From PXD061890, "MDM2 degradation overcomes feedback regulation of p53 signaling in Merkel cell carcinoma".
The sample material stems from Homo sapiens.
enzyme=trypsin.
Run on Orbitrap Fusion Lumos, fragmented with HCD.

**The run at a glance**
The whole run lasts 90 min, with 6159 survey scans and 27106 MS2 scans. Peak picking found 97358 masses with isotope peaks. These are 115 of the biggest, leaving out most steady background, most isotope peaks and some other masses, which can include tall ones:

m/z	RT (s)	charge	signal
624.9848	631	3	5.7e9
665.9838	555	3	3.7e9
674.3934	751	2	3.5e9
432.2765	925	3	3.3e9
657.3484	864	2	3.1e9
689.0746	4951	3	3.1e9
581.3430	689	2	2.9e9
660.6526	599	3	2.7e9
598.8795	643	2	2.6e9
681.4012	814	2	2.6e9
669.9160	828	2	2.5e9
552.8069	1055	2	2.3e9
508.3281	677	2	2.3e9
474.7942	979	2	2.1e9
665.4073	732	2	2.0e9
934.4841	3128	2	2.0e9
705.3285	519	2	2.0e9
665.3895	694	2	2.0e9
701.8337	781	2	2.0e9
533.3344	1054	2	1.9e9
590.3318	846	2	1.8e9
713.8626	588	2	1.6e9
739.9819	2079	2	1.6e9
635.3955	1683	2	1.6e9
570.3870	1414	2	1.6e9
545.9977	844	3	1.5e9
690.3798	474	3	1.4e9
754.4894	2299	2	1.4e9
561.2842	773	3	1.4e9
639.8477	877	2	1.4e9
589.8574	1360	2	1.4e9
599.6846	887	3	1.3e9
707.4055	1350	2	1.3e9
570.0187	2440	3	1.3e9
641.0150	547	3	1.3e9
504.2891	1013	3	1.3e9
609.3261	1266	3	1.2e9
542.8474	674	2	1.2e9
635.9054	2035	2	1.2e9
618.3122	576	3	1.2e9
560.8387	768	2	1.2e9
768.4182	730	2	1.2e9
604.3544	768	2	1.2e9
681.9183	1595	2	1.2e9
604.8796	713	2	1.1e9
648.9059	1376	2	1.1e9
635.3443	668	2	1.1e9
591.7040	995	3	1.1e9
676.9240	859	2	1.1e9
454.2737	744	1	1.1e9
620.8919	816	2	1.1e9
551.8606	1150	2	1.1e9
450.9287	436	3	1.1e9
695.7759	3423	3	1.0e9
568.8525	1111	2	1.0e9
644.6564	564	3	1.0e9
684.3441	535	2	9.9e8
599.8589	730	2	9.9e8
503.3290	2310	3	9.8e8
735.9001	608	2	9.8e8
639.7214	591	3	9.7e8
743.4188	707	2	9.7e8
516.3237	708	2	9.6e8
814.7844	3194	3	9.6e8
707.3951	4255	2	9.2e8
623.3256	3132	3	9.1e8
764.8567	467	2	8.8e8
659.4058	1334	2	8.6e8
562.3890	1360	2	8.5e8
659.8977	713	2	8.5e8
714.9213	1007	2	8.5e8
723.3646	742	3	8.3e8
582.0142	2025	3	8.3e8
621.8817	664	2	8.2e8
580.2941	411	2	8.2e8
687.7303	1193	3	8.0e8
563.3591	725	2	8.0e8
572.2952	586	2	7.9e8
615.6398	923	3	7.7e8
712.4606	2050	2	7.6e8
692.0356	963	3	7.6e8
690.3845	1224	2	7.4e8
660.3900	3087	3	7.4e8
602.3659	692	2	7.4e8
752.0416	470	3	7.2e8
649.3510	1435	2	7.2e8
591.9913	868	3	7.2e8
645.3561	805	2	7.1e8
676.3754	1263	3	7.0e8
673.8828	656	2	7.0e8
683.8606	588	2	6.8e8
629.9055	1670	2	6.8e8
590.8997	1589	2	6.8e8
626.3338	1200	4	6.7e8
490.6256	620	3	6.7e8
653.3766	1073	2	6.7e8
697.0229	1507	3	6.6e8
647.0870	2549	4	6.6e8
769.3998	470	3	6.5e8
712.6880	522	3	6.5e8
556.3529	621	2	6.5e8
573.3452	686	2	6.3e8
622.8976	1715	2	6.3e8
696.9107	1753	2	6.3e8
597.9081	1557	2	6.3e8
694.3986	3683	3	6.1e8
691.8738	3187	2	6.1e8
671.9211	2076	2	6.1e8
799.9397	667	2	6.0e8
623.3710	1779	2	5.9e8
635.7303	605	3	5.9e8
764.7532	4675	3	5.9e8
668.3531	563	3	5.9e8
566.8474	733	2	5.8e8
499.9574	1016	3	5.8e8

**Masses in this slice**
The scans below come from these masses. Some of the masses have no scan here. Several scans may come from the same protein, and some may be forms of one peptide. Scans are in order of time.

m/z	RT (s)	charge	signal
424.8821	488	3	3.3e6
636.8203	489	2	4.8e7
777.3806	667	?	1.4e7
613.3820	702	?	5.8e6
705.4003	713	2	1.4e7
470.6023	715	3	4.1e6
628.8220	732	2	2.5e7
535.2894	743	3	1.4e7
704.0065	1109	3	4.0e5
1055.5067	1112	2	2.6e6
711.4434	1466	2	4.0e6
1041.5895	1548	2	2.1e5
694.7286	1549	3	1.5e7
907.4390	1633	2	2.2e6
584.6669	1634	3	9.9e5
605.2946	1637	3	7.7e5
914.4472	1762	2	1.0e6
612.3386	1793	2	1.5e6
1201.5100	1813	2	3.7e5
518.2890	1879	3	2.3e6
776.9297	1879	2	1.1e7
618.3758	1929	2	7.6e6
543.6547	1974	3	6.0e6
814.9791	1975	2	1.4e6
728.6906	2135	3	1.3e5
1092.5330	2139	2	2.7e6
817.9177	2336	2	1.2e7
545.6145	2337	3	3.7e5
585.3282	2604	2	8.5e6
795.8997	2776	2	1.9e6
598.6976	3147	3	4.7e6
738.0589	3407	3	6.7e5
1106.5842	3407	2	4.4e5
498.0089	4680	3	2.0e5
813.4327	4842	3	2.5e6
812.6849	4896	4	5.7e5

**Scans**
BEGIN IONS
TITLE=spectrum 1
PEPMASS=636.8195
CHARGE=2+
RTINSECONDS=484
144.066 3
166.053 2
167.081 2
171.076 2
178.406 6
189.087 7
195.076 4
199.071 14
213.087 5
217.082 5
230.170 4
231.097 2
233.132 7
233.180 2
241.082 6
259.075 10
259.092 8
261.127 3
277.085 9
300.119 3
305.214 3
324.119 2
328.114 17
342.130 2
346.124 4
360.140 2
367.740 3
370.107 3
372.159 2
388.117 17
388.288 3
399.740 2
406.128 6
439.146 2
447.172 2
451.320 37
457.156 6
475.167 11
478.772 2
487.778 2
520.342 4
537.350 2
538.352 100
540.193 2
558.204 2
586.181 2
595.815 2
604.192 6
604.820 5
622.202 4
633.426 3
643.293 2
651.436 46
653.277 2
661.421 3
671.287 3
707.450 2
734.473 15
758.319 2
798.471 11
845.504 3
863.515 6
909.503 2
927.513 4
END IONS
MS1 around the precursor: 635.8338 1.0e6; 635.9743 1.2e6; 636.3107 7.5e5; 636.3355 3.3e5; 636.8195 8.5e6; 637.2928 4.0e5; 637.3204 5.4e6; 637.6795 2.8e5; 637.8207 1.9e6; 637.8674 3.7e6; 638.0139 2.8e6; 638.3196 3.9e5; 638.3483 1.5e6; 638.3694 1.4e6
Best candidate: DTEEM[+15.9949]LSK[+304.2071] [firm, 99%]
Labelled peaks:
| m/z | ion |
|---|---|
| 538.352 | y2 |
| 651.436 | y3 |
| 451.320 | y1 |
| 388.117 | int. EEM[+15.9949]-H2O |
| 328.114 | b3-H2O |
| 734.473 | y4-CH4SO |
| 199.071 | b2-H2O |
| 798.471 | y4 |
| 475.167 | b4 |
| 259.075 | int. EM[+15.9949]-H2O |
| 277.085 | int. EM[+15.9949] |
| 259.092 | int. EE |
| 189.087 | a2 |
| 233.132 | int. M[+15.9949]L-CO |
| 457.156 | b4-H2O |
| 863.515 | y5-CH4SO |
| 406.128 | int. EEM[+15.9949] |
| 604.192 | b5-H2O |
| 241.082 | int. EE-H2O |
| 604.820 | prec-CH4SO^2 |
| 213.087 | int. TE-H2O |
| 217.082 | b2 |
| 346.124 | b3 |
| 622.202 | b5 |
| 927.513 | y5 |
| 520.342 | y2-H2O |
| 305.214 | tag ion |
| 367.740 | y4-CH4SO^2 |
| 633.426 | y3-H2O |
| 671.287 | b6-CH4SO |
| 261.127 | int. M[+15.9949]L |
| 231.097 | int. TE |
| 342.130 | int. TEE-H2O |
| 360.140 | int. TEE |
| 558.204 | b5-CH4SO |
| 758.319 | b7-CH4SO |
| 399.740 | y4^2 |
| 909.503 | y5-H2O |
| 447.172 | a4 |

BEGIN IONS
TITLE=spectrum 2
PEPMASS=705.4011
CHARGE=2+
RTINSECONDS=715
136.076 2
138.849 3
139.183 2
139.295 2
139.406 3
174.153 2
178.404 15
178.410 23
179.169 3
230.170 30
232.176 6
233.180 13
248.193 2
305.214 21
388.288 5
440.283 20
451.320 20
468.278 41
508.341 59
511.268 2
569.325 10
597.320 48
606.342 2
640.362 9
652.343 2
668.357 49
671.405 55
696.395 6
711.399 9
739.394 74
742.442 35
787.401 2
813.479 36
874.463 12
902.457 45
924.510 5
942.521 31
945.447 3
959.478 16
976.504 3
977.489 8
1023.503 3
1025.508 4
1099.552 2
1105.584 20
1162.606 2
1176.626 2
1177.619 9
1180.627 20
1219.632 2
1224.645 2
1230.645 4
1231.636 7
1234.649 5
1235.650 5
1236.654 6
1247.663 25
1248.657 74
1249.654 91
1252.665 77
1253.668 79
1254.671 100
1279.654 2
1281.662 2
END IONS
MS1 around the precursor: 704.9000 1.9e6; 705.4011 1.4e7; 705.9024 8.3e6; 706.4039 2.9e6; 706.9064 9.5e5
Best candidate: [+304.2071]-YEAAYGK[+304.2071] [firm, 99%]
Labelled peaks:
| m/z | ion |
|---|---|
| 739.394 | b4 |
| 508.341 | y2 |
| 671.405 | y3 |
| 668.357 | b3 |
| 597.320 | b2 |
| 902.457 | b5 |
| 468.278 | b1 |
| 813.479 | y5 |
| 742.442 | y4 |
| 942.521 | y6 |
| 305.214 | tag ion |
| 451.320 | y1 |
| 440.283 | a1 |
| 959.478 | b6 |
| 874.463 | a5 |
| 569.325 | a2 |
| 711.399 | a4 |
| 640.362 | a3 |
| 696.395 | prec-H2O^2 |
| 924.510 | y6-H2O |
| 136.076 | imm(Y) |

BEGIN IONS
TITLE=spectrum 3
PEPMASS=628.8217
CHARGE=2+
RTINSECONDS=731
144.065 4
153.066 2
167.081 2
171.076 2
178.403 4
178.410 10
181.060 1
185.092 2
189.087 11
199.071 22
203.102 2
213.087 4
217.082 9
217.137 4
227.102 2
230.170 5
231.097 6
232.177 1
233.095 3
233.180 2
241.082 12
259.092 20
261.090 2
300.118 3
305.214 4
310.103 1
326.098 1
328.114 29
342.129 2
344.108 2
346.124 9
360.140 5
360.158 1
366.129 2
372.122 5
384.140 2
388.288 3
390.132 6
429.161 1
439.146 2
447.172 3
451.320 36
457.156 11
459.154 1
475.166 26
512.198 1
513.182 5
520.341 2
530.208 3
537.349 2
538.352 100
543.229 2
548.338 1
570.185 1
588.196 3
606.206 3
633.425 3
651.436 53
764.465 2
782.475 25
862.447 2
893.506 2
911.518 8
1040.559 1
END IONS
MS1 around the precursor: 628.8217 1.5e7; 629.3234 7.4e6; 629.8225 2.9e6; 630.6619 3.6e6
Relative to scan 1, this peptide measures about 16.00 Da lighter. Shared peaks include scan 1's b2, b3, b4, y1, y2 and y3. Shifted by that mass: scan 1's b5 to 606.206, y4 to 782.475, y5 to 911.518.
Best candidate: DTEEMLSK[+304.2071] [firm, 99%]
Labelled peaks:
| m/z | ion |
|---|---|
| 538.352 | y2 |
| 651.436 | y3 |
| 451.320 | y1 |
| 328.114 | b3-H2O |
| 475.166 | b4 |
| 782.475 | y4 |
| 199.071 | b2-H2O |
| 259.092 | int. EE |
| 241.082 | int. EE-H2O |
| 457.156 | b4-H2O |
| 189.087 | a2 |
| 346.124 | b3 |
| 217.082 | b2 |
| 911.518 | y5 |
| 231.097 | int. TE |
| 390.132 | int. EEM |
| 360.140 | int. TEE |
| 372.122 | int. EEM-H2O |
| 213.087 | int. TE-H2O |
| 305.214 | tag ion |
| 606.206 | b5 |
| 447.172 | a4 |
| 588.196 | b5-H2O |
| 633.425 | y3-H2O |
| 233.095 | int. EM-CO |
| 520.341 | y2-H2O |
| 203.102 | int. TE-CO |
| 261.090 | int. EM |
| 342.129 | int. TEE-H2O |
| 893.506 | y5-H2O |
| 764.465 | y4-H2O |
| 1040.559 | y6 |

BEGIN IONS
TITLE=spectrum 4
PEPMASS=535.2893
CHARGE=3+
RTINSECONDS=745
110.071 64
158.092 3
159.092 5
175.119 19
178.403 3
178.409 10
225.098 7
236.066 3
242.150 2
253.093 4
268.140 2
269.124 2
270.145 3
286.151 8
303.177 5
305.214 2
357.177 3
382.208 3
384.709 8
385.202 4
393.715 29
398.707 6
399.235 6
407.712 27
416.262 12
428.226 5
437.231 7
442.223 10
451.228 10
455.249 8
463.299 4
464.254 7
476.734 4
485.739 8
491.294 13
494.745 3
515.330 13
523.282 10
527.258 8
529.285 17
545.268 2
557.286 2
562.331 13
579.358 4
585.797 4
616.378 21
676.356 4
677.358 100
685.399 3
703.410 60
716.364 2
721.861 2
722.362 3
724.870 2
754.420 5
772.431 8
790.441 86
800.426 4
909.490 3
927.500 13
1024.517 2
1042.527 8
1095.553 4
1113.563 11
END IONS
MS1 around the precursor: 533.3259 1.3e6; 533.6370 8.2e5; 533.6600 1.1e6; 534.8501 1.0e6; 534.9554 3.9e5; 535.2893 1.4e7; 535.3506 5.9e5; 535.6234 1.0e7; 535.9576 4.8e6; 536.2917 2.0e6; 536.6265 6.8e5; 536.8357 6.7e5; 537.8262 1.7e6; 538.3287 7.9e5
Best candidate: [+304.2071]-WADHSSTVLQR [firm, 99%]
Labelled peaks:
| m/z | ion |
|---|---|
| 677.358 | b3 |
| 790.441 | y7 |
| 110.071 | imm(H) |
| 703.410 | y6 |
| 407.712 | b4^2 |
| 616.378 | y5 |
| 175.119 | y1 |
| 529.285 | prec-H2O^3 |
| 927.500 | y8 |
| 491.294 | b1 |
| 562.331 | b2 |
| 515.330 | y4 |
| 416.262 | y3 |
| 1113.563 | y10 |
| 442.223 | b5-H2O^2 |
| 451.228 | b5^2 |
| 772.431 | y7-H2O |
| 455.249 | y8-H2O^2 |
| 286.151 | y2-NH3 |
| 485.739 | b6-H2O^2 |
| 1042.527 | y9 |
| 225.098 | int. HS |
| 464.254 | y8^2 |
| 398.707 | b4-H2O^2 |
| 399.235 | y3-NH3 |
| 159.092 | imm(W) |
| 303.177 | y2 |
| 1095.553 | y10-H2O |
| 253.093 | int. DH |
| 585.797 | b8-H2O^2 |
| 463.299 | a1 |
| 909.490 | y8-H2O |
| 685.399 | y6-H2O |
| 158.092 | y1-NH3 |
| 494.745 | b6^2 |
| 242.150 | int. LQ |
| 305.214 | tag ion |
| 545.268 | b7^2 |
| 1024.517 | y9-H2O |
| 557.286 | y10^2 |

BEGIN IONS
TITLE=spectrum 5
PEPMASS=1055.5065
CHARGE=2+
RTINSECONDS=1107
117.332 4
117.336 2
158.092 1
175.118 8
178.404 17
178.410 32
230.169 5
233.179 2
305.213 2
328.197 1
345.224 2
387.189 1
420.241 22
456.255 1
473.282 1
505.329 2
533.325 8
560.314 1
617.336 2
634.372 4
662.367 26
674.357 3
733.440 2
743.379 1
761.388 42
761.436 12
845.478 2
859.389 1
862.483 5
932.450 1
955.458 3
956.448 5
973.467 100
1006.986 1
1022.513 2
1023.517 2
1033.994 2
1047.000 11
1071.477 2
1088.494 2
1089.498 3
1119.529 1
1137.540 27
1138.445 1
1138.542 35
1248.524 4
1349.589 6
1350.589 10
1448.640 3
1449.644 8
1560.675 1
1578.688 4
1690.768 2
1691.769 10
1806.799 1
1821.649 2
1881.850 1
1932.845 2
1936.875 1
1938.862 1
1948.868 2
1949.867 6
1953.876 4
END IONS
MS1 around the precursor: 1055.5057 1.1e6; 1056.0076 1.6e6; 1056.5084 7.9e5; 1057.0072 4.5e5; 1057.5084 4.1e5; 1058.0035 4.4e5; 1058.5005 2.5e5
Best candidate: [+304.2071]-DLEVTC[+57.0215]DPDSGGSQGLR [firm, 99%]
Labelled peaks:
| m/z | ion |
|---|---|
| 973.467 | y10 |
| 761.388 | y8 |
| 1138.542 | b7 13C |
| 1137.540 | b7 |
| 662.367 | b3 |
| 420.241 | b1 |
| 761.436 | b4 |
| 1047.000 | prec-NH3^2 |
| 533.325 | b2 |
| 175.118 | y1 |
| 862.483 | b5 |
| 956.448 | y10-NH3 |
| 634.372 | a3 |
| 1248.524 | y12 |
| 955.458 | y10-H2O |
| 674.357 | y7 |
| 1448.640 | y14 |
| 733.440 | a4 |
| 1023.517 | b6 13C |
| 1022.513 | b6 |
| 1690.768 | y16 |
| 1088.494 | y11 |
| 345.224 | y3 |
| 305.213 | tag ion |
| 505.329 | a2 |
| 1071.477 | y11-NH3 |
| 617.336 | y6 |
| 859.389 | y9-NH3 |
| 743.379 | y8-H2O |
| 473.282 | y4 |
| 1119.529 | b7-H2O |
| 328.197 | y3-NH3 |
| 456.255 | y4-NH3 |
| 158.092 | y1-NH3 |
| 560.314 | y5 |

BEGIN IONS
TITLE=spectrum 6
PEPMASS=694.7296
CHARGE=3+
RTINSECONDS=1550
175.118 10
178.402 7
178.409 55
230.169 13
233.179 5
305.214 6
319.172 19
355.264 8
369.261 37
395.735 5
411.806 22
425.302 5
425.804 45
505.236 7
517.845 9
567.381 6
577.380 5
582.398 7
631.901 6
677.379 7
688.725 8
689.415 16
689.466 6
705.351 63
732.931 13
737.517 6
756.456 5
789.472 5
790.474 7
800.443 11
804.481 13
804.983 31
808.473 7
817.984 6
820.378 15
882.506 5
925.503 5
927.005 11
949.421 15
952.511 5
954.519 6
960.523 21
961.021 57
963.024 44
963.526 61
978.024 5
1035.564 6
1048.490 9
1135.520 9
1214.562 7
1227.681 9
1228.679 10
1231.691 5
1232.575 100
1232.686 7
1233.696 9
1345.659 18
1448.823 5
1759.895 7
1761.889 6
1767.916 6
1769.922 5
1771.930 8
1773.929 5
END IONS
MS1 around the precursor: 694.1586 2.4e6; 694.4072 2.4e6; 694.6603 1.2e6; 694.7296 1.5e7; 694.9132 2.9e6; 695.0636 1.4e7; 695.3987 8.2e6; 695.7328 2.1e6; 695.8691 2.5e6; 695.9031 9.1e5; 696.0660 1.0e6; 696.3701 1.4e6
Best candidate: [+304.2071]-K[+304.2071]IPSVEDSLGEGSR [firm, 99%]
Labelled peaks:
| m/z | ion |
|---|---|
| 1232.575 | y12 |
| 705.351 | y7 |
| 425.804 | b2^2 |
| 369.261 | b1^2 |
| 319.172 | y3 |
| 1345.659 | y13 |
| 689.415 | b7^2 |
| 949.421 | y9 |
| 820.378 | y8 |
| 732.931 | b8^2 |
| 175.118 | y1 |
| 1135.520 | y11 |
| 1048.490 | y10 |
| 517.845 | b4^2 |
| 688.725 | prec-H2O^3 |
| 1214.562 | y12-H2O |
| 505.236 | y5 |
| 817.984 | b10^2 |
| 631.901 | b6^2 |
| 567.381 | b5^2 |
| 737.517 | b1 |
| 305.214 | tag ion |
| 789.472 | b9^2 |
| 882.506 | b11^2 |

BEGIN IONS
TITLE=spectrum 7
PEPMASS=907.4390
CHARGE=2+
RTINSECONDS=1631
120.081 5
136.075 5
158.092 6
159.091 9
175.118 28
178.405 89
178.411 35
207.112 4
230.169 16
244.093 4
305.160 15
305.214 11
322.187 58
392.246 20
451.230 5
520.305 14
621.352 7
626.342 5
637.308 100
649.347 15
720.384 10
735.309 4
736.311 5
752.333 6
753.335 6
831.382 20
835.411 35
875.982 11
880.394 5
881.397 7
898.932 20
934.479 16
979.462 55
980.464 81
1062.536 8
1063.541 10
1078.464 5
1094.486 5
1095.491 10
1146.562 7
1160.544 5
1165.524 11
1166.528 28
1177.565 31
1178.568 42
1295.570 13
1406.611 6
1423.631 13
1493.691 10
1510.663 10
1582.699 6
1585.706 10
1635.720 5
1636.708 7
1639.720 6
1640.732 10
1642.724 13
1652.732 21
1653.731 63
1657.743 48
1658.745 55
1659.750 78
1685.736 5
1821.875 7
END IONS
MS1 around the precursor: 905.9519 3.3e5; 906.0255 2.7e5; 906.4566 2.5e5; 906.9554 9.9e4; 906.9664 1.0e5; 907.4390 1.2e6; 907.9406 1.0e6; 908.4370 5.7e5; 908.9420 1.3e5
Best candidate: [+304.2071]-SQEADVQDWEFR [firm, 99%]
Labelled peaks:
| m/z | ion |
|---|---|
| 637.308 | y4 |
| 322.187 | y2 |
| 979.462 | y7 |
| 1178.568 | b8 13C |
| 835.411 | b5 |
| 1177.565 | b8 |
| 175.118 | y1 |
| 392.246 | b1 |
| 934.479 | b6 |
| 649.347 | b3 |
| 305.160 | y2-NH3 |
| 520.305 | b2 |
| 305.214 | tag ion |
| 1165.524 | y9 |
| 1063.541 | b7 13C |
| 720.384 | b4 |
| 159.091 | imm(W) |
| 1062.536 | b7 |
| 621.352 | a3 |
| 158.092 | y1-NH3 |
| 752.333 | y5 |
| 1094.486 | y8 |
| 451.230 | y3 |
| 1160.544 | b8-NH3 |
| 120.081 | imm(F) |
| 880.394 | y6 |
| 735.309 | y5-NH3 |

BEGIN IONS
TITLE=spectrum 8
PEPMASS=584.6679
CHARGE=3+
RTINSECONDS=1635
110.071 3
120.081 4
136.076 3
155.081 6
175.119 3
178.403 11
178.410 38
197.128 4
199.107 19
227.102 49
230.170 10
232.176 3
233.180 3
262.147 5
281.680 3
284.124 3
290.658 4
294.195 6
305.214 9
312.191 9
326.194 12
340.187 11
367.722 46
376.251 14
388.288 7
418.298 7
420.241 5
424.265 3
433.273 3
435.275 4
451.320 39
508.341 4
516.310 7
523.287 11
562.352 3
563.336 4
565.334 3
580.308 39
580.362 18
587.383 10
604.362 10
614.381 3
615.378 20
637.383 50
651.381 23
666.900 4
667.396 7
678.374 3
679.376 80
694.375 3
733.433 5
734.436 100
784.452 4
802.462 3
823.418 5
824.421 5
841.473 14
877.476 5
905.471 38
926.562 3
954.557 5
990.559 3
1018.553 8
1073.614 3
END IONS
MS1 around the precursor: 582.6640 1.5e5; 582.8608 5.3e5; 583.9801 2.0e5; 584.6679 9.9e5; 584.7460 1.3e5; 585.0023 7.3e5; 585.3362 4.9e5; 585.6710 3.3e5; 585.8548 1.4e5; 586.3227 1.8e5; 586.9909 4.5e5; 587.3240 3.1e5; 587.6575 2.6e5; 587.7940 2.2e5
Best candidate: [+304.2071]-AM[+15.9949]GVPEIPGEK[+304.2071] [firm, 99%]
Labelled peaks:
| m/z | ion |
|---|---|
| 734.436 | y4 |
| 679.376 | b4 |
| 637.383 | y3 |
| 227.102 | int. PE |
| 367.722 | y4^2 |
| 580.308 | b3 |
| 451.320 | y1 |
| 905.471 | b6 |
| 651.381 | a4 |
| 615.378 | b4-CH4SO |
| 199.107 | int. PE-CO |
| 580.362 | y2 |
| 841.473 | b6-CH4SO |
| 376.251 | b1 |
| 340.187 | int. PEI |
| 523.287 | b2 |
| 305.214 | tag ion |
| 1018.553 | b7 |
| 516.310 | b3-CH4SO |
| 155.081 | int. PG |
| 877.476 | a6 |
| 954.557 | b7-CH4SO |
| 563.336 | y2-NH3 |
| 197.128 | int. VP |
| 990.559 | a7 |
| 1073.614 | y7 |
| 284.124 | int. PGE |
| 424.265 | y5^2 |
| 562.352 | y2-H2O |
| 281.680 | y2-H2O^2 |

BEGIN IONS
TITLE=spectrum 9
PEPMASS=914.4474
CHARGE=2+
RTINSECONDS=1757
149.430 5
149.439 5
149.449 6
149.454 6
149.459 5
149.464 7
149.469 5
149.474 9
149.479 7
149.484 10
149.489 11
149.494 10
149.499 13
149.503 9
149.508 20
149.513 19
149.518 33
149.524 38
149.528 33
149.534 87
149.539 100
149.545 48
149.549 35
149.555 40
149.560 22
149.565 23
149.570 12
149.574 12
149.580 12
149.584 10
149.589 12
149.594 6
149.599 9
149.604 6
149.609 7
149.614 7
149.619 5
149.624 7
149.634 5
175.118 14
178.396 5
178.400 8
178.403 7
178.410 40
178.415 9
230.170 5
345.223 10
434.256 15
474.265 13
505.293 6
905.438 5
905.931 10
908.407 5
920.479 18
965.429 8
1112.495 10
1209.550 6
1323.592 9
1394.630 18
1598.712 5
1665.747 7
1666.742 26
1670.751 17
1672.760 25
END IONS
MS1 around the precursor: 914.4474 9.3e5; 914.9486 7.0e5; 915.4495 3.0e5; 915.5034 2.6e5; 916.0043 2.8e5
Best candidate: [+304.2071]-EANC[+57.0215]EGFIEEAVR [good, 90%]
Labelled peaks:
| m/z | ion |
|---|---|
| 1394.630 | y12 |
| 920.479 | y8 |
| 434.256 | b1 |
| 175.118 | y1 |
| 474.265 | y4 |
| 905.931 | prec-NH3^2 |
| 345.223 | y3 |
| 1112.495 | b7 |
| 1323.592 | y11 |
| 965.429 | b6 |
| 505.293 | b2 |
| 1209.550 | y10 |
| 905.438 | prec-H2O^2 |
| 908.407 | b5 |

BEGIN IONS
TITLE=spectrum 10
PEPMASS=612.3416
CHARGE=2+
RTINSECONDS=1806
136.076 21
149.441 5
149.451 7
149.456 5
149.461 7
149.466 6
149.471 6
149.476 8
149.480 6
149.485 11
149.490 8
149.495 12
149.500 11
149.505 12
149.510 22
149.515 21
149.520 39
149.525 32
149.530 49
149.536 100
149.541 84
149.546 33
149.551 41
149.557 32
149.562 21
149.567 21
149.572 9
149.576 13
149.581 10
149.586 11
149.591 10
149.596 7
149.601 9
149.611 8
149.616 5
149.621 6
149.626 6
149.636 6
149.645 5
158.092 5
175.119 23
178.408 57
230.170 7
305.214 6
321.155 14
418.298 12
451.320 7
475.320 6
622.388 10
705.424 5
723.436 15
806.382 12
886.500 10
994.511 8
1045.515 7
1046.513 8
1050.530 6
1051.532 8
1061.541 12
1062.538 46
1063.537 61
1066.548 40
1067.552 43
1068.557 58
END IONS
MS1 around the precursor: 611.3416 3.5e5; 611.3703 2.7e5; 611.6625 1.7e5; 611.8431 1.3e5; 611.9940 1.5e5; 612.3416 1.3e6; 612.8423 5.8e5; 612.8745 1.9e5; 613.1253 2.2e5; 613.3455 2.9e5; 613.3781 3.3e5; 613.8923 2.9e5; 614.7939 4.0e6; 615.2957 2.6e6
Best candidate: [+304.2071]-IGFTYYR [fair, 80%]; else anything else [speculative, 20%]
Labelled peaks:
| m/z | ion |
|---|---|
| 175.119 | y1 |
| 136.076 | imm(Y) |
| 723.436 | b4 |
| 321.155 | y2-NH3 |
| 806.382 | y6 |
| 418.298 | b1 |
| 886.500 | b5 |
| 622.388 | b3 |
| 475.320 | b2 |
| 305.214 | tag ion |
| 705.424 | b4-H2O |
| 158.092 | y1-NH3 |

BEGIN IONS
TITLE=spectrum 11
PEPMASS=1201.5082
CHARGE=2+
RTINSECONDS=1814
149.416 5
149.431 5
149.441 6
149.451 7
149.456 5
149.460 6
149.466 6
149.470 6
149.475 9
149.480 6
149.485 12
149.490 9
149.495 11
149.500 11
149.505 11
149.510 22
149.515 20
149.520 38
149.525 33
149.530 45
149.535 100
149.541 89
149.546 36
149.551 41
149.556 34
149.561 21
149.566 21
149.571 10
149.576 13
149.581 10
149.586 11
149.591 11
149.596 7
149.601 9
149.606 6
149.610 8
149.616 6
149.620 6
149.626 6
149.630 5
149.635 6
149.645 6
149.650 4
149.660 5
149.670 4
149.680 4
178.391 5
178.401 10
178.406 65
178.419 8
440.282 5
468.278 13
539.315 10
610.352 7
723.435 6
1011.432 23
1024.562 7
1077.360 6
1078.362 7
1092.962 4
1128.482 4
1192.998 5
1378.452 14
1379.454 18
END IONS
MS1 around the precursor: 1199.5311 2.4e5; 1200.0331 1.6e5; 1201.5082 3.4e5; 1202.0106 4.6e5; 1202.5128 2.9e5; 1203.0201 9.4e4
Best candidate: [+304.2071]-YAALSVDGEDENEGEDYAE + a sodium ion in place of a proton (+21.982 Da) (site open) [tentative, 40%]; else anything else [tentative, 60%]
Labelled peaks:
| m/z | ion |
|---|---|
| 1379.454 | y12 13C |
| 1378.452 | y12 |
| 468.278 | b1 |
| 539.315 | b2 |
| 1078.362 | y9 13C |
| 1024.562 | b7 |
| 610.352 | b3 |
| 723.435 | b4 |
| 1077.360 | y9 |
| 1192.998 | prec-NH3^2 |
| 440.282 | a1 |

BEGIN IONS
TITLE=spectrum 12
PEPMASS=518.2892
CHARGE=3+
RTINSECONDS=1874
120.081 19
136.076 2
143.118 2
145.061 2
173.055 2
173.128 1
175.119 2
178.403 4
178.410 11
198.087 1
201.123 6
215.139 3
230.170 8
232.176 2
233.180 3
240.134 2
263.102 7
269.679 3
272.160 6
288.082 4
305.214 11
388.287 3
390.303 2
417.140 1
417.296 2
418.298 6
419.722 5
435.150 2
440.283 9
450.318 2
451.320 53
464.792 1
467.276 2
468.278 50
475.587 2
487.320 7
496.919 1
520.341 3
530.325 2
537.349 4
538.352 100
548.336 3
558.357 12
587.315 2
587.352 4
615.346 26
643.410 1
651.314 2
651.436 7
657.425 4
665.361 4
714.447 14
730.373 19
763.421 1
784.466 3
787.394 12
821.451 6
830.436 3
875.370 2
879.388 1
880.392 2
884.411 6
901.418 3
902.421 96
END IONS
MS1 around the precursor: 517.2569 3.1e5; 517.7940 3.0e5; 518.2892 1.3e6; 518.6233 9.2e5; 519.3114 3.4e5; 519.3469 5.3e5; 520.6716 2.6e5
Best candidate: [+304.2071]-YFDGDLSK[+304.2071] [firm, 99%]
Labelled peaks:
| m/z | ion |
|---|---|
| 538.352 | y2 |
| 902.421 | b5 |
| 451.320 | y1 |
| 468.278 | b1 |
| 615.346 | b2 |
| 730.373 | b3 |
| 120.081 | imm(F) |
| 787.394 | b4 |
| 305.214 | tag ion |
| 440.283 | a1 |
| 263.102 | int. FD |
| 651.436 | y3 |
| 884.411 | b5-H2O |
| 201.123 | int. LS |
| 288.082 | int. DGD |
| 587.352 | a2 |
| 520.341 | y2-H2O |
| 269.679 | y2^2 |
| 173.055 | int. DG |
| 145.061 | int. DG-CO |
| 435.150 | int. FDGD |
| 136.076 | imm(Y) |
| 173.128 | int. LS-CO |

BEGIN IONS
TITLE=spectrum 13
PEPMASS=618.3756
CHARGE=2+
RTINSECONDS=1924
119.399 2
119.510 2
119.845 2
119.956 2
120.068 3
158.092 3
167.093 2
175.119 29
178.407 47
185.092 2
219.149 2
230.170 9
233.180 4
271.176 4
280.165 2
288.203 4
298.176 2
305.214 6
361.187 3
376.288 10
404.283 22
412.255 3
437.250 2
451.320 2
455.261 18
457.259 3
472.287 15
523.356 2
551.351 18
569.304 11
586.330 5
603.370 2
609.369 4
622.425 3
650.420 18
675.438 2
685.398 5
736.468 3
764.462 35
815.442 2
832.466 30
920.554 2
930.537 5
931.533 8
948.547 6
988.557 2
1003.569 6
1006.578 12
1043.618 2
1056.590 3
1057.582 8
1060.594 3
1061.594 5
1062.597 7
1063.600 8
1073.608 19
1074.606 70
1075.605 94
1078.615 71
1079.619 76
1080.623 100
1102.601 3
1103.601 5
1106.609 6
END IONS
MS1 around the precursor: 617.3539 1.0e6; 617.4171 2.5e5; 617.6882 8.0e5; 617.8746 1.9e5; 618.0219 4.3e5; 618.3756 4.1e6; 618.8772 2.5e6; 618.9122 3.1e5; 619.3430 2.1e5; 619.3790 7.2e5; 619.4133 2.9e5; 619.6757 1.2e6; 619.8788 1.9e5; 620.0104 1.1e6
Best candidate: [+304.2071]-VFVNPSLR [firm, 99%]
Labelled peaks:
| m/z | ion |
|---|---|
| 764.462 | b4 |
| 832.466 | y7 |
| 175.119 | y1 |
| 404.283 | b1 |
| 551.351 | b2 |
| 650.420 | b3 |
| 455.261 | y4-NH3 |
| 472.287 | y4 |
| 569.304 | y5-NH3 |
| 376.288 | a1 |
| 305.214 | tag ion |
| 948.547 | b6 |
| 586.330 | y5 |
| 685.398 | y6 |
| 930.537 | b6-H2O |
| 271.176 | y2-NH3 |
| 288.203 | y2 |
| 609.369 | prec-H2O^2 |
| 158.092 | y1-NH3 |
| 736.468 | a4 |
| 622.425 | a3 |
| 361.187 | int. FVN |
| 280.165 | int. PSL-H2O |
| 1043.618 | b7-H2O |
| 523.356 | a2 |
| 920.554 | a6 |
| 298.176 | int. PSL |
| 815.442 | y7-NH3 |

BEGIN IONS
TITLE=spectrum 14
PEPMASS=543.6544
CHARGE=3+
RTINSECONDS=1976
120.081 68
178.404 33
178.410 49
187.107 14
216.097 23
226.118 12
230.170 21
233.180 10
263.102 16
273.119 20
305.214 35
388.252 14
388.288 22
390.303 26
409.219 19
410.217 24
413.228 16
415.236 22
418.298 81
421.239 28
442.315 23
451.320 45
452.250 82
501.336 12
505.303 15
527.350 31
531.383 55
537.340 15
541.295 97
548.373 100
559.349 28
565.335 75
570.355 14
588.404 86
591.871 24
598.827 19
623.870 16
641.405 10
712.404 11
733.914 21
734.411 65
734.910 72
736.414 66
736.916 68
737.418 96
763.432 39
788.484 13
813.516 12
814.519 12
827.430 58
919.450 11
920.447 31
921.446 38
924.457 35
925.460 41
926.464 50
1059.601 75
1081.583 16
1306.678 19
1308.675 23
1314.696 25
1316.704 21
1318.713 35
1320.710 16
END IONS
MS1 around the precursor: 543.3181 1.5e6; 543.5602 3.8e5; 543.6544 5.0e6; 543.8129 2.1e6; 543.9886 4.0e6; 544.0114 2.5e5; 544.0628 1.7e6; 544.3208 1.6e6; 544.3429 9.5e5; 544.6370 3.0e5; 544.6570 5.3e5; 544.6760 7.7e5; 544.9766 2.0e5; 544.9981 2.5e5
Best candidate: [+304.2071]-ILQEGVDPK[+304.2071] with a sodium ion in place of a proton (+21.982 Da) (unlocalised) [good, 90%]
Labelled peaks:
| m/z | ion |
|---|---|
| 548.373 | y2 |
| 418.298 | b1 |
| 531.383 | b2 |
| 451.320 | y1 |
| 305.214 | tag ion |
| 421.239 | y5^2 |
| 390.303 | a1 |
| 1081.583 | b7 |
| 788.484 | b4 |

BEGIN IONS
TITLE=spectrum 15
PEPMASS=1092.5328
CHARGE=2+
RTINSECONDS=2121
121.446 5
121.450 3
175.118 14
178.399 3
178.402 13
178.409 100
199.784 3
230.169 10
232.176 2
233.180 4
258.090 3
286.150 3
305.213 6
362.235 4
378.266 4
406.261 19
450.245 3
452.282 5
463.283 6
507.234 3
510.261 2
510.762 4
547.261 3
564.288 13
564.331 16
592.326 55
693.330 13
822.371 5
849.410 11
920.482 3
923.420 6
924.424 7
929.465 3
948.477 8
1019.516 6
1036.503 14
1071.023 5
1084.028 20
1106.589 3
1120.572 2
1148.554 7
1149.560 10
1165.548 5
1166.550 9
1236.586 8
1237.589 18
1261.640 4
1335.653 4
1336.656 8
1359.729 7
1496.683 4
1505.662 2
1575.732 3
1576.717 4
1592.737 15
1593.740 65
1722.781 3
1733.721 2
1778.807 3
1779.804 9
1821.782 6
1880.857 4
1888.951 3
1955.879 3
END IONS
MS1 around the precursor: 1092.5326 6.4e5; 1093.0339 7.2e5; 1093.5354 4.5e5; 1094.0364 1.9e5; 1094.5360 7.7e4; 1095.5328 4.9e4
Best candidate: [+304.2071]-TGEPC[+57.0215]VAELTEENFQR [firm, 99%]
Labelled peaks:
| m/z | ion |
|---|---|
| 592.326 | b3 |
| 406.261 | b1 |
| 564.331 | a3 |
| 1592.737 | y13 |
| 1036.503 | y8 |
| 175.118 | y1 |
| 564.288 | y4 |
| 693.330 | y5 |
| 849.410 | b5 |
| 1149.560 | b8 13C |
| 1236.586 | y10 |
| 948.477 | b6 |
| 1148.554 | b8 |
| 924.424 | y7 13C |
| 305.213 | tag ion |
| 923.420 | y7 |
| 463.283 | b2 |
| 1019.516 | b7 |
| 1165.548 | y9 |
| 822.371 | y6 |
| 378.266 | a1 |
| 1261.640 | b9 |
| 1335.653 | y11 |
| 920.482 | a6 |
| 547.261 | y4-NH3 |
| 286.150 | y2-NH3 |
| 258.090 | int. PC[+57.0215] |
| 450.245 | y3 |
| 1778.807 | y15 |

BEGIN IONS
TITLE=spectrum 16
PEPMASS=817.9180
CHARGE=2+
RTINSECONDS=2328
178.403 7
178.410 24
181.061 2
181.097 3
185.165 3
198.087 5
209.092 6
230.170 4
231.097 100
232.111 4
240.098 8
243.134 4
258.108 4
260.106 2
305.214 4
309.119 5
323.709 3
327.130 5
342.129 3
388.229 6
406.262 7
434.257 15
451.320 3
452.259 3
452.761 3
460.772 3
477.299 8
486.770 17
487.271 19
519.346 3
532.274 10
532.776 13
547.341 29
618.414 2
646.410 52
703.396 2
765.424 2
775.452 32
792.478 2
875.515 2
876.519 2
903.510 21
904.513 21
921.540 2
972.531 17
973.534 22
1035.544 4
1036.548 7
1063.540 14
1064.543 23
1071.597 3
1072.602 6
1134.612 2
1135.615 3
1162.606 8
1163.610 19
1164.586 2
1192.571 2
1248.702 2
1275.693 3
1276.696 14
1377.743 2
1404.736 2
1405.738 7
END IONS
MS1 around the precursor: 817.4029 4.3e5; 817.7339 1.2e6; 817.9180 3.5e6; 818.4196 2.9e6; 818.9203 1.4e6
Best candidate: [+304.2071]-EIVEQC[+57.0215]VLEPD [firm, 99%]
Labelled peaks:
| m/z | ion |
|---|---|
| 231.097 | y2 |
| 646.410 | b3 |
| 775.452 | b4 |
| 547.341 | b2 |
| 904.513 | b5 13C |
| 903.510 | b5 |
| 434.257 | b1 |
| 1063.540 | b6 |
| 1162.606 | b7 |
| 240.098 | int. EQ-H2O |
| 406.262 | a1 |
| 243.134 | int. LE |
| 232.111 | int. C[+57.0215]V-CO |
| 1035.544 | a6 |
| 258.108 | int. EQ |
| 305.214 | tag ion |
| 342.129 | y3-H2O |
| 1275.693 | b8 |
| 519.346 | a2 |
| 1134.612 | a7 |
| 260.106 | int. C[+57.0215]V |
| 618.414 | a3 |
| 875.515 | a5 |
| 1404.736 | b9 |

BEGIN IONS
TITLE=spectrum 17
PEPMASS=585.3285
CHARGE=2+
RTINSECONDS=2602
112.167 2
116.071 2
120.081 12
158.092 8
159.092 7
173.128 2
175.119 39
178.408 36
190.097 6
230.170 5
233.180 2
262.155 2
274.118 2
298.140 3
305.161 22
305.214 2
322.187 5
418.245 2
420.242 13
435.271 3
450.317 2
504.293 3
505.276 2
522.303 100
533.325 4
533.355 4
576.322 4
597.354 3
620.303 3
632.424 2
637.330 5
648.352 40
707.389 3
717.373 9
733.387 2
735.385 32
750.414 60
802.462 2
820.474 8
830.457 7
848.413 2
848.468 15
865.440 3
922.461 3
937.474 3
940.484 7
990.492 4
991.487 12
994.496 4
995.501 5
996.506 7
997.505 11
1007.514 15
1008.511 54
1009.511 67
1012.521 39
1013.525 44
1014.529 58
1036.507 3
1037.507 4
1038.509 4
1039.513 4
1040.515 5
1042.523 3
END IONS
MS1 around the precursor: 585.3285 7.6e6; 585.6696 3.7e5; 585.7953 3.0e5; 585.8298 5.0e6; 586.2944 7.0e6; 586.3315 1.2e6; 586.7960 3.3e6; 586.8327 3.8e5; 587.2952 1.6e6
Best candidate: [+304.2071]-DLDSIFR [firm, 99%]
Labelled peaks:
| m/z | ion |
|---|---|
| 522.303 | y4 |
| 750.414 | y6 |
| 648.352 | b3 |
| 175.119 | y1 |
| 735.385 | b4 |
| 305.161 | y2-NH3 |
| 848.468 | b5 |
| 420.242 | b1 |
| 120.081 | imm(F) |
| 717.373 | b4-H2O |
| 158.092 | y1-NH3 |
| 820.474 | a5 |
| 830.457 | b5-H2O |
| 322.187 | y2 |
| 637.330 | y5 |
| 576.322 | prec-H2O^2 |
| 533.325 | b2 |
| 435.271 | y3 |
| 504.293 | y4-H2O |
| 707.389 | a4 |
| 620.303 | y5-NH3 |
| 505.276 | y4-NH3 |
| 733.387 | y6-NH3 |
| 305.214 | tag ion |
| 418.245 | y3-NH3 |

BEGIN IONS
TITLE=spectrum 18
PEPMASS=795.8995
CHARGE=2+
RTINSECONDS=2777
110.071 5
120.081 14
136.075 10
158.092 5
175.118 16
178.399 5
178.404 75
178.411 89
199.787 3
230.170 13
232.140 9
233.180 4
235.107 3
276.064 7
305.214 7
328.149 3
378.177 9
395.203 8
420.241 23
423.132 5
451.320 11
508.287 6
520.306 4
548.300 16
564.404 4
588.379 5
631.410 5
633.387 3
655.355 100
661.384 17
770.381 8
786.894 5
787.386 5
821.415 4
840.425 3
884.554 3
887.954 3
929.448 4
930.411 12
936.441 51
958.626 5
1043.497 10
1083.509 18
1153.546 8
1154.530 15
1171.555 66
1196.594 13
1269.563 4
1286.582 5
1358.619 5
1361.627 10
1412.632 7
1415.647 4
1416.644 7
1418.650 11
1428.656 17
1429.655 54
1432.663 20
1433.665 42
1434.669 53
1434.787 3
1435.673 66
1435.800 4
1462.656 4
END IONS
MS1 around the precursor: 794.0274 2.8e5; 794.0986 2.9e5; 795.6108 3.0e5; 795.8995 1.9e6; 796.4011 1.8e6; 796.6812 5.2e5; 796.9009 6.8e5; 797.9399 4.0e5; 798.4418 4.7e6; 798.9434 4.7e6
Best candidate: [+304.2071]-DQIC[+57.0215]DFLYGR [firm, 99%]
Labelled peaks:
| m/z | ion |
|---|---|
| 655.355 | y5 |
| 1171.555 | y9 |
| 936.441 | b5 |
| 420.241 | b1 |
| 1083.509 | b6 |
| 661.384 | b3 |
| 548.300 | b2 |
| 175.118 | y1 |
| 1154.530 | y9-NH3 |
| 120.081 | imm(F) |
| 1196.594 | b7 |
| 930.411 | y7 |
| 1043.497 | y8 |
| 136.075 | imm(Y) |
| 378.177 | y3-NH3 |
| 232.140 | y2 |
| 1153.546 | y9-H2O |
| 395.203 | y3 |
| 770.381 | y6 |
| 276.064 | int. C[+57.0215]D |
| 305.214 | tag ion |
| 508.287 | y4 |
| 158.092 | y1-NH3 |
| 423.132 | int. C[+57.0215]DF |
| 787.386 | prec-NH3^2 |
| 786.894 | prec-H2O^2 |
| 520.306 | a2 |
| 821.415 | b4 |
| 633.387 | a3 |

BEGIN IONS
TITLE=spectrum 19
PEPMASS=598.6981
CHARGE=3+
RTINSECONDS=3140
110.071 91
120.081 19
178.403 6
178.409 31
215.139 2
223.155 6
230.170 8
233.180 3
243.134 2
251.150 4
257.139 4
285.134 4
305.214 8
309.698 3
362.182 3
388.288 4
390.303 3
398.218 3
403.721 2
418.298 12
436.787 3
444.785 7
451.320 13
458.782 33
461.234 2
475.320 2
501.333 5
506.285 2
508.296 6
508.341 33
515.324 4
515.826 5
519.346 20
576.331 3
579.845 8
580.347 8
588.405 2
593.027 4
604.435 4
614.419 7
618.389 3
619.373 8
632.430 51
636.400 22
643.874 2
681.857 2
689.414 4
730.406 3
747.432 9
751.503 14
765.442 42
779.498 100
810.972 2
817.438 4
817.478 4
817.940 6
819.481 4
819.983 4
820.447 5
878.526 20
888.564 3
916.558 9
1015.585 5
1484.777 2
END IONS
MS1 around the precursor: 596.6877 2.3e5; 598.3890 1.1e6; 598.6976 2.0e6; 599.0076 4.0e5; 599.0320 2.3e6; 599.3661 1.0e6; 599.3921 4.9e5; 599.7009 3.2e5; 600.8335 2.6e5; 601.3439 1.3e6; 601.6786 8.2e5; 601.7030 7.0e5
Best candidate: [+304.2071]-LTLFHIEQGK[+304.2071] [firm, 99%]
Labelled peaks:
| m/z | ion |
|---|---|
| 779.498 | b4 |
| 110.071 | imm(H) |
| 632.430 | b3 |
| 765.442 | y4 |
| 508.341 | y2 |
| 458.782 | b5^2 |
| 636.400 | y3 |
| 878.526 | y5 |
| 519.346 | b2 |
| 120.081 | imm(F) |
| 751.503 | a4 |
| 451.320 | y1 |
| 418.298 | b1 |
| 747.432 | y4-H2O |
| 916.558 | b5 |
| 619.373 | y3-NH3 |
| 305.214 | tag ion |
| 580.347 | b7^2 13C |
| 579.845 | b7^2 |
| 614.419 | b3-H2O |
| 223.155 | int. HI-CO |
| 508.296 | y6^2 |
| 1015.585 | y6 |
| 515.826 | b6^2 13C |
| 501.333 | b2-H2O |
| 604.435 | a3 |
| 593.027 | prec-NH3^3 |
| 251.150 | int. HI |
| 515.324 | b6^2 |
| 257.139 | int. FH-CO |
| 285.134 | int. FH |
| 390.303 | a1 |
| 888.564 | a5 |
| 618.389 | y3-H2O |
| 398.218 | int. LFH |
| 643.874 | b8^2 |
| 215.139 | int. TL |
| 243.134 | int. IE |

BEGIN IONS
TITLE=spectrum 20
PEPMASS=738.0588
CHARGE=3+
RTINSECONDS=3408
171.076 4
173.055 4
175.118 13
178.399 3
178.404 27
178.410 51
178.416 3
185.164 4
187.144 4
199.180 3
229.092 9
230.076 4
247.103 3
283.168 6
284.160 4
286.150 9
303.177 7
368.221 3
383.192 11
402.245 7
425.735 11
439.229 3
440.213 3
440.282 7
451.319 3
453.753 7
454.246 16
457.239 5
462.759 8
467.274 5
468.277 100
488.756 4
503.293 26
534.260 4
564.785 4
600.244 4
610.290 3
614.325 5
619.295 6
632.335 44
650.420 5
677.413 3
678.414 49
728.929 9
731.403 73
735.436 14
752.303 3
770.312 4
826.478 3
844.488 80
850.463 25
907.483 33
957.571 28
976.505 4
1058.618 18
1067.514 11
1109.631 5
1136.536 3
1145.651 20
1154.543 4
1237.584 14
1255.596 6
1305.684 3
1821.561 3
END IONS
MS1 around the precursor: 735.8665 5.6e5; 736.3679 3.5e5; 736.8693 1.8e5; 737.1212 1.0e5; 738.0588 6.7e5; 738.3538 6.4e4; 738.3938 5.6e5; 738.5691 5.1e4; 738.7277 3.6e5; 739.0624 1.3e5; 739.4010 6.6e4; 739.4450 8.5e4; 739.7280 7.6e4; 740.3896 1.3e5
Best candidate: [+304.2071]-YPLGDGC[+57.0215]STLLVETVQR [firm, 99%]
Labelled peaks:
| m/z | ion |
|---|---|
| 468.277 | b1 |
| 844.488 | y7 |
| 731.403 | y6 |
| 678.414 | b3 |
| 632.335 | y5 |
| 907.483 | b6 |
| 957.571 | y8 |
| 503.293 | y4 |
| 850.463 | b5 |
| 1145.651 | y10 |
| 1058.618 | y9 |
| 1237.584 | b9-H2O |
| 735.436 | b4 |
| 175.118 | y1 |
| 383.192 | int. PLGD |
| 1067.514 | b7 |
| 286.150 | y2-NH3 |
| 440.282 | a1 |
| 303.177 | y2 |
| 402.245 | y3 |
| 1255.596 | b9 |
| 650.420 | a3 |
| 614.325 | y5-H2O |
| 1154.543 | b8 |
| 173.055 | int. GD |
| 230.076 | int. GDG |
| 600.244 | int. PLGDGC[+57.0215] |
| 440.213 | int. PLGDG |
| 1305.684 | y11 |
| 1136.536 | b8-H2O |
| 826.478 | y7-H2O |

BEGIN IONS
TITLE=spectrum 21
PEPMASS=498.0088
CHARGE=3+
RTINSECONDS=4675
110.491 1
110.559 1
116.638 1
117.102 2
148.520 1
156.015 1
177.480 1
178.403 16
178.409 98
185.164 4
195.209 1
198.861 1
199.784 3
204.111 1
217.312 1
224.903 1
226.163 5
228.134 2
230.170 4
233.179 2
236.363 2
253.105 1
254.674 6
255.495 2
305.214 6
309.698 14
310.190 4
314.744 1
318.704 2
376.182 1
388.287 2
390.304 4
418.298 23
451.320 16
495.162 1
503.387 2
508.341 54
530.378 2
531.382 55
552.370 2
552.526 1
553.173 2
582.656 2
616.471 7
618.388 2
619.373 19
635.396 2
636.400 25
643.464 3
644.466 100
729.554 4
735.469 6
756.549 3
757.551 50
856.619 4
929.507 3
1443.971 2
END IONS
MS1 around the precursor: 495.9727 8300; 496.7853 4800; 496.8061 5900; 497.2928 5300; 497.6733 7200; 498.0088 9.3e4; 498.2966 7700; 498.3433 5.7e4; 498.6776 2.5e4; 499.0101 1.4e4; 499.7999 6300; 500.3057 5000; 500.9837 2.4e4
Best candidate: [+304.2071]-LLLLVQGK[+304.2071] [firm, 99%]
Labelled peaks:
| m/z | ion |
|---|---|
| 644.466 | b3 |
| 531.382 | b2 |
| 508.341 | y2 |
| 757.551 | b4 |
| 636.400 | y3 |
| 418.298 | b1 |
| 619.373 | y3-NH3 |
| 451.320 | y1 |
| 616.471 | a3 |
| 305.214 | tag ion |
| 254.674 | y2^2 |
| 735.469 | y4 |
| 226.163 | y1^2 |
| 856.619 | b5 |
| 390.304 | a1 |
| 310.190 | y3-NH3^2 |
| 729.554 | a4 |
| 503.387 | a2 |
| 228.134 | int. VQ |
| 618.388 | y3-H2O |
| 318.704 | y3^2 |

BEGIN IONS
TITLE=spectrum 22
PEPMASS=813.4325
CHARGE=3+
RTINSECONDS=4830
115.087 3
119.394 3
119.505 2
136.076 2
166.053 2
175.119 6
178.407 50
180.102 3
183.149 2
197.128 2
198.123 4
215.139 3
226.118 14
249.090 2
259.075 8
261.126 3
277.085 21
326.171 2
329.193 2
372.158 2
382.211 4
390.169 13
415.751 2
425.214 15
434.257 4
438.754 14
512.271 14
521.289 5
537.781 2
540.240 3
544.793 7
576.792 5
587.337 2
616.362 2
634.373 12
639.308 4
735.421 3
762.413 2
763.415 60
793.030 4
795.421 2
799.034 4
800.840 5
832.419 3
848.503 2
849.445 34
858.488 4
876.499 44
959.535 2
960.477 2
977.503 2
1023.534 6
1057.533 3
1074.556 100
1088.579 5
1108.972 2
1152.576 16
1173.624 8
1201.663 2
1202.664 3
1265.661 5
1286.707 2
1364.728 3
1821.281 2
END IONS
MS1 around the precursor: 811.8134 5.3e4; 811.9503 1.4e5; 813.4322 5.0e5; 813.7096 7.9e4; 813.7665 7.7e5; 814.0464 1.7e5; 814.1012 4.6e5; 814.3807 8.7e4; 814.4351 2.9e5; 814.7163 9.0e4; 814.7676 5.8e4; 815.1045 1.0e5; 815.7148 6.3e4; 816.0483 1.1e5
Best candidate: [+304.2071]-ESLELM[+15.9949]ELVPQPLVDSYR [firm, 99%]
Labelled peaks:
| m/z | ion |
|---|---|
| 1074.556 | y9 |
| 763.415 | b4 |
| 876.499 | b5 |
| 849.445 | y7 |
| 277.085 | int. M[+15.9949]E |
| 1152.576 | b7 |
| 425.214 | y3 |
| 226.118 | int. PQ |
| 512.271 | int. PLVDS |
| 390.169 | int. ELM[+15.9949] |
| 634.373 | b3 |
| 259.075 | int. M[+15.9949]E-H2O |
| 1173.624 | y10 |
| 1023.534 | b6 |
| 175.119 | y1 |
| 1088.579 | b7-CH4SO |
| 521.289 | b2 |
| 1265.661 | b8 |
| 858.488 | b5-H2O |
| 434.257 | b1 |
| 198.123 | int. PQ-CO |
| 639.308 | y5 |
| 540.240 | y4 |
| 1057.533 | y9-NH3 |
| 261.126 | int. LM[+15.9949] |
| 832.419 | y7-NH3 |
| 735.421 | a4 |
| 1202.664 | b8-CH4SO 13C |
| 1364.728 | b9 |
| 372.158 | int. ELM[+15.9949]-H2O |
| 1201.663 | b8-CH4SO |
| 616.362 | b3-H2O |
| 960.477 | y8-NH3 |
| 977.503 | y8 |
| 1286.707 | y11 |
| 537.781 | y9^2 |
| 197.128 | int. VP |
| 136.076 | imm(Y) |
| 848.503 | a5 |
| 249.090 | int. M[+15.9949]E-CO |
| 959.535 | b6-CH4SO |

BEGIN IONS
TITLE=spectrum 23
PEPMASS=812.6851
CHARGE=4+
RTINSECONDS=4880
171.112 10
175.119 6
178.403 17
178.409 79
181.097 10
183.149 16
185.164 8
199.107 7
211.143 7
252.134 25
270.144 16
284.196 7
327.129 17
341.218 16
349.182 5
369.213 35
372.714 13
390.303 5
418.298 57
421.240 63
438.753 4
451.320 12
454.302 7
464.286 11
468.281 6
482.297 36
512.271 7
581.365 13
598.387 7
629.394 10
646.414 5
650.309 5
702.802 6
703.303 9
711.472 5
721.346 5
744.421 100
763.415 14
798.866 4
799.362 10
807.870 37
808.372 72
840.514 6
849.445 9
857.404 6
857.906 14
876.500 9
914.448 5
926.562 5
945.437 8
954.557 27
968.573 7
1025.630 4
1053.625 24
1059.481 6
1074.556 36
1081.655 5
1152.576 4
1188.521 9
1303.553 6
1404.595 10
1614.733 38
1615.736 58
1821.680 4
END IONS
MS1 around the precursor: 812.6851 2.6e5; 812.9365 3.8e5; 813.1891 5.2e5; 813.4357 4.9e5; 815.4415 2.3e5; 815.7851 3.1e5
Best candidate: [+304.2071]-LPNDPLVPTAVLVPITDENHSATAESSR [firm, 99%]
Labelled peaks:
| m/z | ion |
|---|---|
| 744.421 | b4 |
| 808.372 | y8 |
| 1615.736 | y15 13C |
| 418.298 | b1 |
| 1614.733 | y15 |
| 807.870 | y15^2 |
| 482.297 | int. PTAVL |
| 369.213 | int. VPTA |
| 954.557 | b6 |
| 252.134 | int. PTA-H2O |
| 1053.625 | b7 |
| 327.129 | int. PND |
| 270.144 | int. PTA |
| 183.149 | int. PL-CO |
| 581.365 | int. PTAVLV |
| 181.097 | int. PT-H2O |
| 799.362 | y15-NH3^2 |
| 1404.595 | y13 |
| 171.112 | int. AV |
| 629.394 | b3 |
| 1188.521 | y11 |
| 703.303 | y13^2 13C |
| 945.437 | y9 |
| 211.143 | int. PL |
| 284.196 | int. AVL |
| 199.107 | int. PT |
| 702.802 | y13^2 |
| 175.119 | y1 |
| 857.404 | y16^2 |
| 1059.481 | y10 |
| 1303.553 | y12 |
| 390.303 | a1 |
| 926.562 | a6 |
| 349.182 | y3 |
| 650.309 | y6 |
| 721.346 | y7 |
| 1025.630 | a7 |
| 798.866 | y15-H2O^2 |

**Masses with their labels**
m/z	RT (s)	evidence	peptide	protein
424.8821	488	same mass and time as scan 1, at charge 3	DTEEM[+15.9949]LSK[+304.2071]	CHMP4B
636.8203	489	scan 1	DTEEM[+15.9949]LSK[+304.2071]	CHMP4B
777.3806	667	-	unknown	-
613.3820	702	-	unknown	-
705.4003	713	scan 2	[+304.2071]-YEAAYGK[+304.2071]	HADHA
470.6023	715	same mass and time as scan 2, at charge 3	[+304.2071]-YEAAYGK[+304.2071]	HADHA
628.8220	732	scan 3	DTEEMLSK[+304.2071]	CHMP4B
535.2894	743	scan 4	[+304.2071]-WADHSSTVLQR	KLHL36
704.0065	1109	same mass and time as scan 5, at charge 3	[+304.2071]-DLEVTC[+57.0215]DPDSGGSQGLR	TNKS1BP1
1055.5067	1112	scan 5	[+304.2071]-DLEVTC[+57.0215]DPDSGGSQGLR	TNKS1BP1
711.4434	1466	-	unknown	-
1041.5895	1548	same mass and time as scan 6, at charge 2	[+304.2071]-K[+304.2071]IPSVEDSLGEGSR	TNKS1BP1
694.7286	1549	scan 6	[+304.2071]-K[+304.2071]IPSVEDSLGEGSR	TNKS1BP1
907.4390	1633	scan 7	[+304.2071]-SQEADVQDWEFR	TNKS1BP1
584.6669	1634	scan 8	[+304.2071]-AM[+15.9949]GVPEIPGEK[+304.2071]	ASRGL1
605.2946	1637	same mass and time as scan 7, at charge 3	[+304.2071]-SQEADVQDWEFR	TNKS1BP1
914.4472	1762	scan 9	[+304.2071]-EANC[+57.0215]EGFIEEAVR	KLHL36
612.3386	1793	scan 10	[+304.2071]-IGFTYYR (uncertain)	ROCK2, if the peptide is right
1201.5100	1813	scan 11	[+304.2071]-YAALSVDGEDENEGEDYAE with a sodium ion in place of a proton (+21.982 Da) (unlocalised) (only a guess)	EIF4B, if the peptide is right
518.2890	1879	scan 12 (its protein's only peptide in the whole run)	[+304.2071]-YFDGDLSK[+304.2071]	GNPDA2 (rests on one peptide)
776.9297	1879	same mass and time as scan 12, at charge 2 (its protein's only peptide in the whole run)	[+304.2071]-YFDGDLSK[+304.2071]	GNPDA2 (rests on one peptide)
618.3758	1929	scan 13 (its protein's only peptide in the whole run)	[+304.2071]-VFVNPSLR	PDF (rests on one peptide)
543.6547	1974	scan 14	[+304.2071]-ILQEGVDPK[+304.2071] and a sodium ion in place of a proton (+21.982 Da), position not fixed by the fragments	HADHA
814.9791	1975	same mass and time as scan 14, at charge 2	[+304.2071]-ILQEGVDPK[+304.2071] with a sodium ion in place of a proton (+21.982 Da) (unlocalised)	HADHA
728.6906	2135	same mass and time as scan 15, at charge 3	[+304.2071]-TGEPC[+57.0215]VAELTEENFQR	ERC1
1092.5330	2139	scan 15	[+304.2071]-TGEPC[+57.0215]VAELTEENFQR	ERC1
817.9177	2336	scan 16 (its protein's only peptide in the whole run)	[+304.2071]-EIVEQC[+57.0215]VLEPD	CIAO2A (rests on one peptide)
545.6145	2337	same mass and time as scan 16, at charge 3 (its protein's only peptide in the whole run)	[+304.2071]-EIVEQC[+57.0215]VLEPD	CIAO2A (rests on one peptide)
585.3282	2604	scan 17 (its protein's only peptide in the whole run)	[+304.2071]-DLDSIFR	KXD1 (rests on one peptide)
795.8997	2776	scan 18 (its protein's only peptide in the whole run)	[+304.2071]-DQIC[+57.0215]DFLYGR	RECQL4 (rests on one peptide)
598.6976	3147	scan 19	[+304.2071]-LTLFHIEQGK[+304.2071]	ASRGL1
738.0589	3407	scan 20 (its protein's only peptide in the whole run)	[+304.2071]-YPLGDGC[+57.0215]STLLVETVQR	PITPNM2 (rests on one peptide)
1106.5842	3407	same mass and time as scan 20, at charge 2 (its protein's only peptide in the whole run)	[+304.2071]-YPLGDGC[+57.0215]STLLVETVQR	PITPNM2 (rests on one peptide)
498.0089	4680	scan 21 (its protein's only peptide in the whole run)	[+304.2071]-LLLLVQGK[+304.2071]	NOL3 (rests on one peptide)
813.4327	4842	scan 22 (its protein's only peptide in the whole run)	[+304.2071]-ESLELM[+15.9949]ELVPQPLVDSYR	TP73 (rests on one peptide)
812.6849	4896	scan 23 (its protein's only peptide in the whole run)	[+304.2071]-LPNDPLVPTAVLVPITDENHSATAESSR	PTPRK (rests on one peptide)

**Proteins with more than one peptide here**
- Scans 2 and 14: 2 peptides of Trifunctional enzyme subunit alpha, mitochondrial (HADHA, P40939). These scans cover residues 561-569 and 736-742 of its 763 residues.
- Scans 4 and 9: 2 peptides of Kelch-like protein 36 (KLHL36, Q8N4N3). These scans cover residues 25-35 and 260-272 of its 616 residues.
- Scans 5, 6 and 7: 3 peptides of 182 kDa tankyrase-1-binding protein (TNKS1BP1, Q9C0C2). These scans cover residues 836-847, 1001-1014 and 1319-1335 of its 1729 residues.
- Scans 8 and 19: 2 peptides of Isoaspartyl peptidase/L-asparaginase (ASRGL1, Q7L266). These scans cover residues 128-138 and 233-242 of its 308 residues.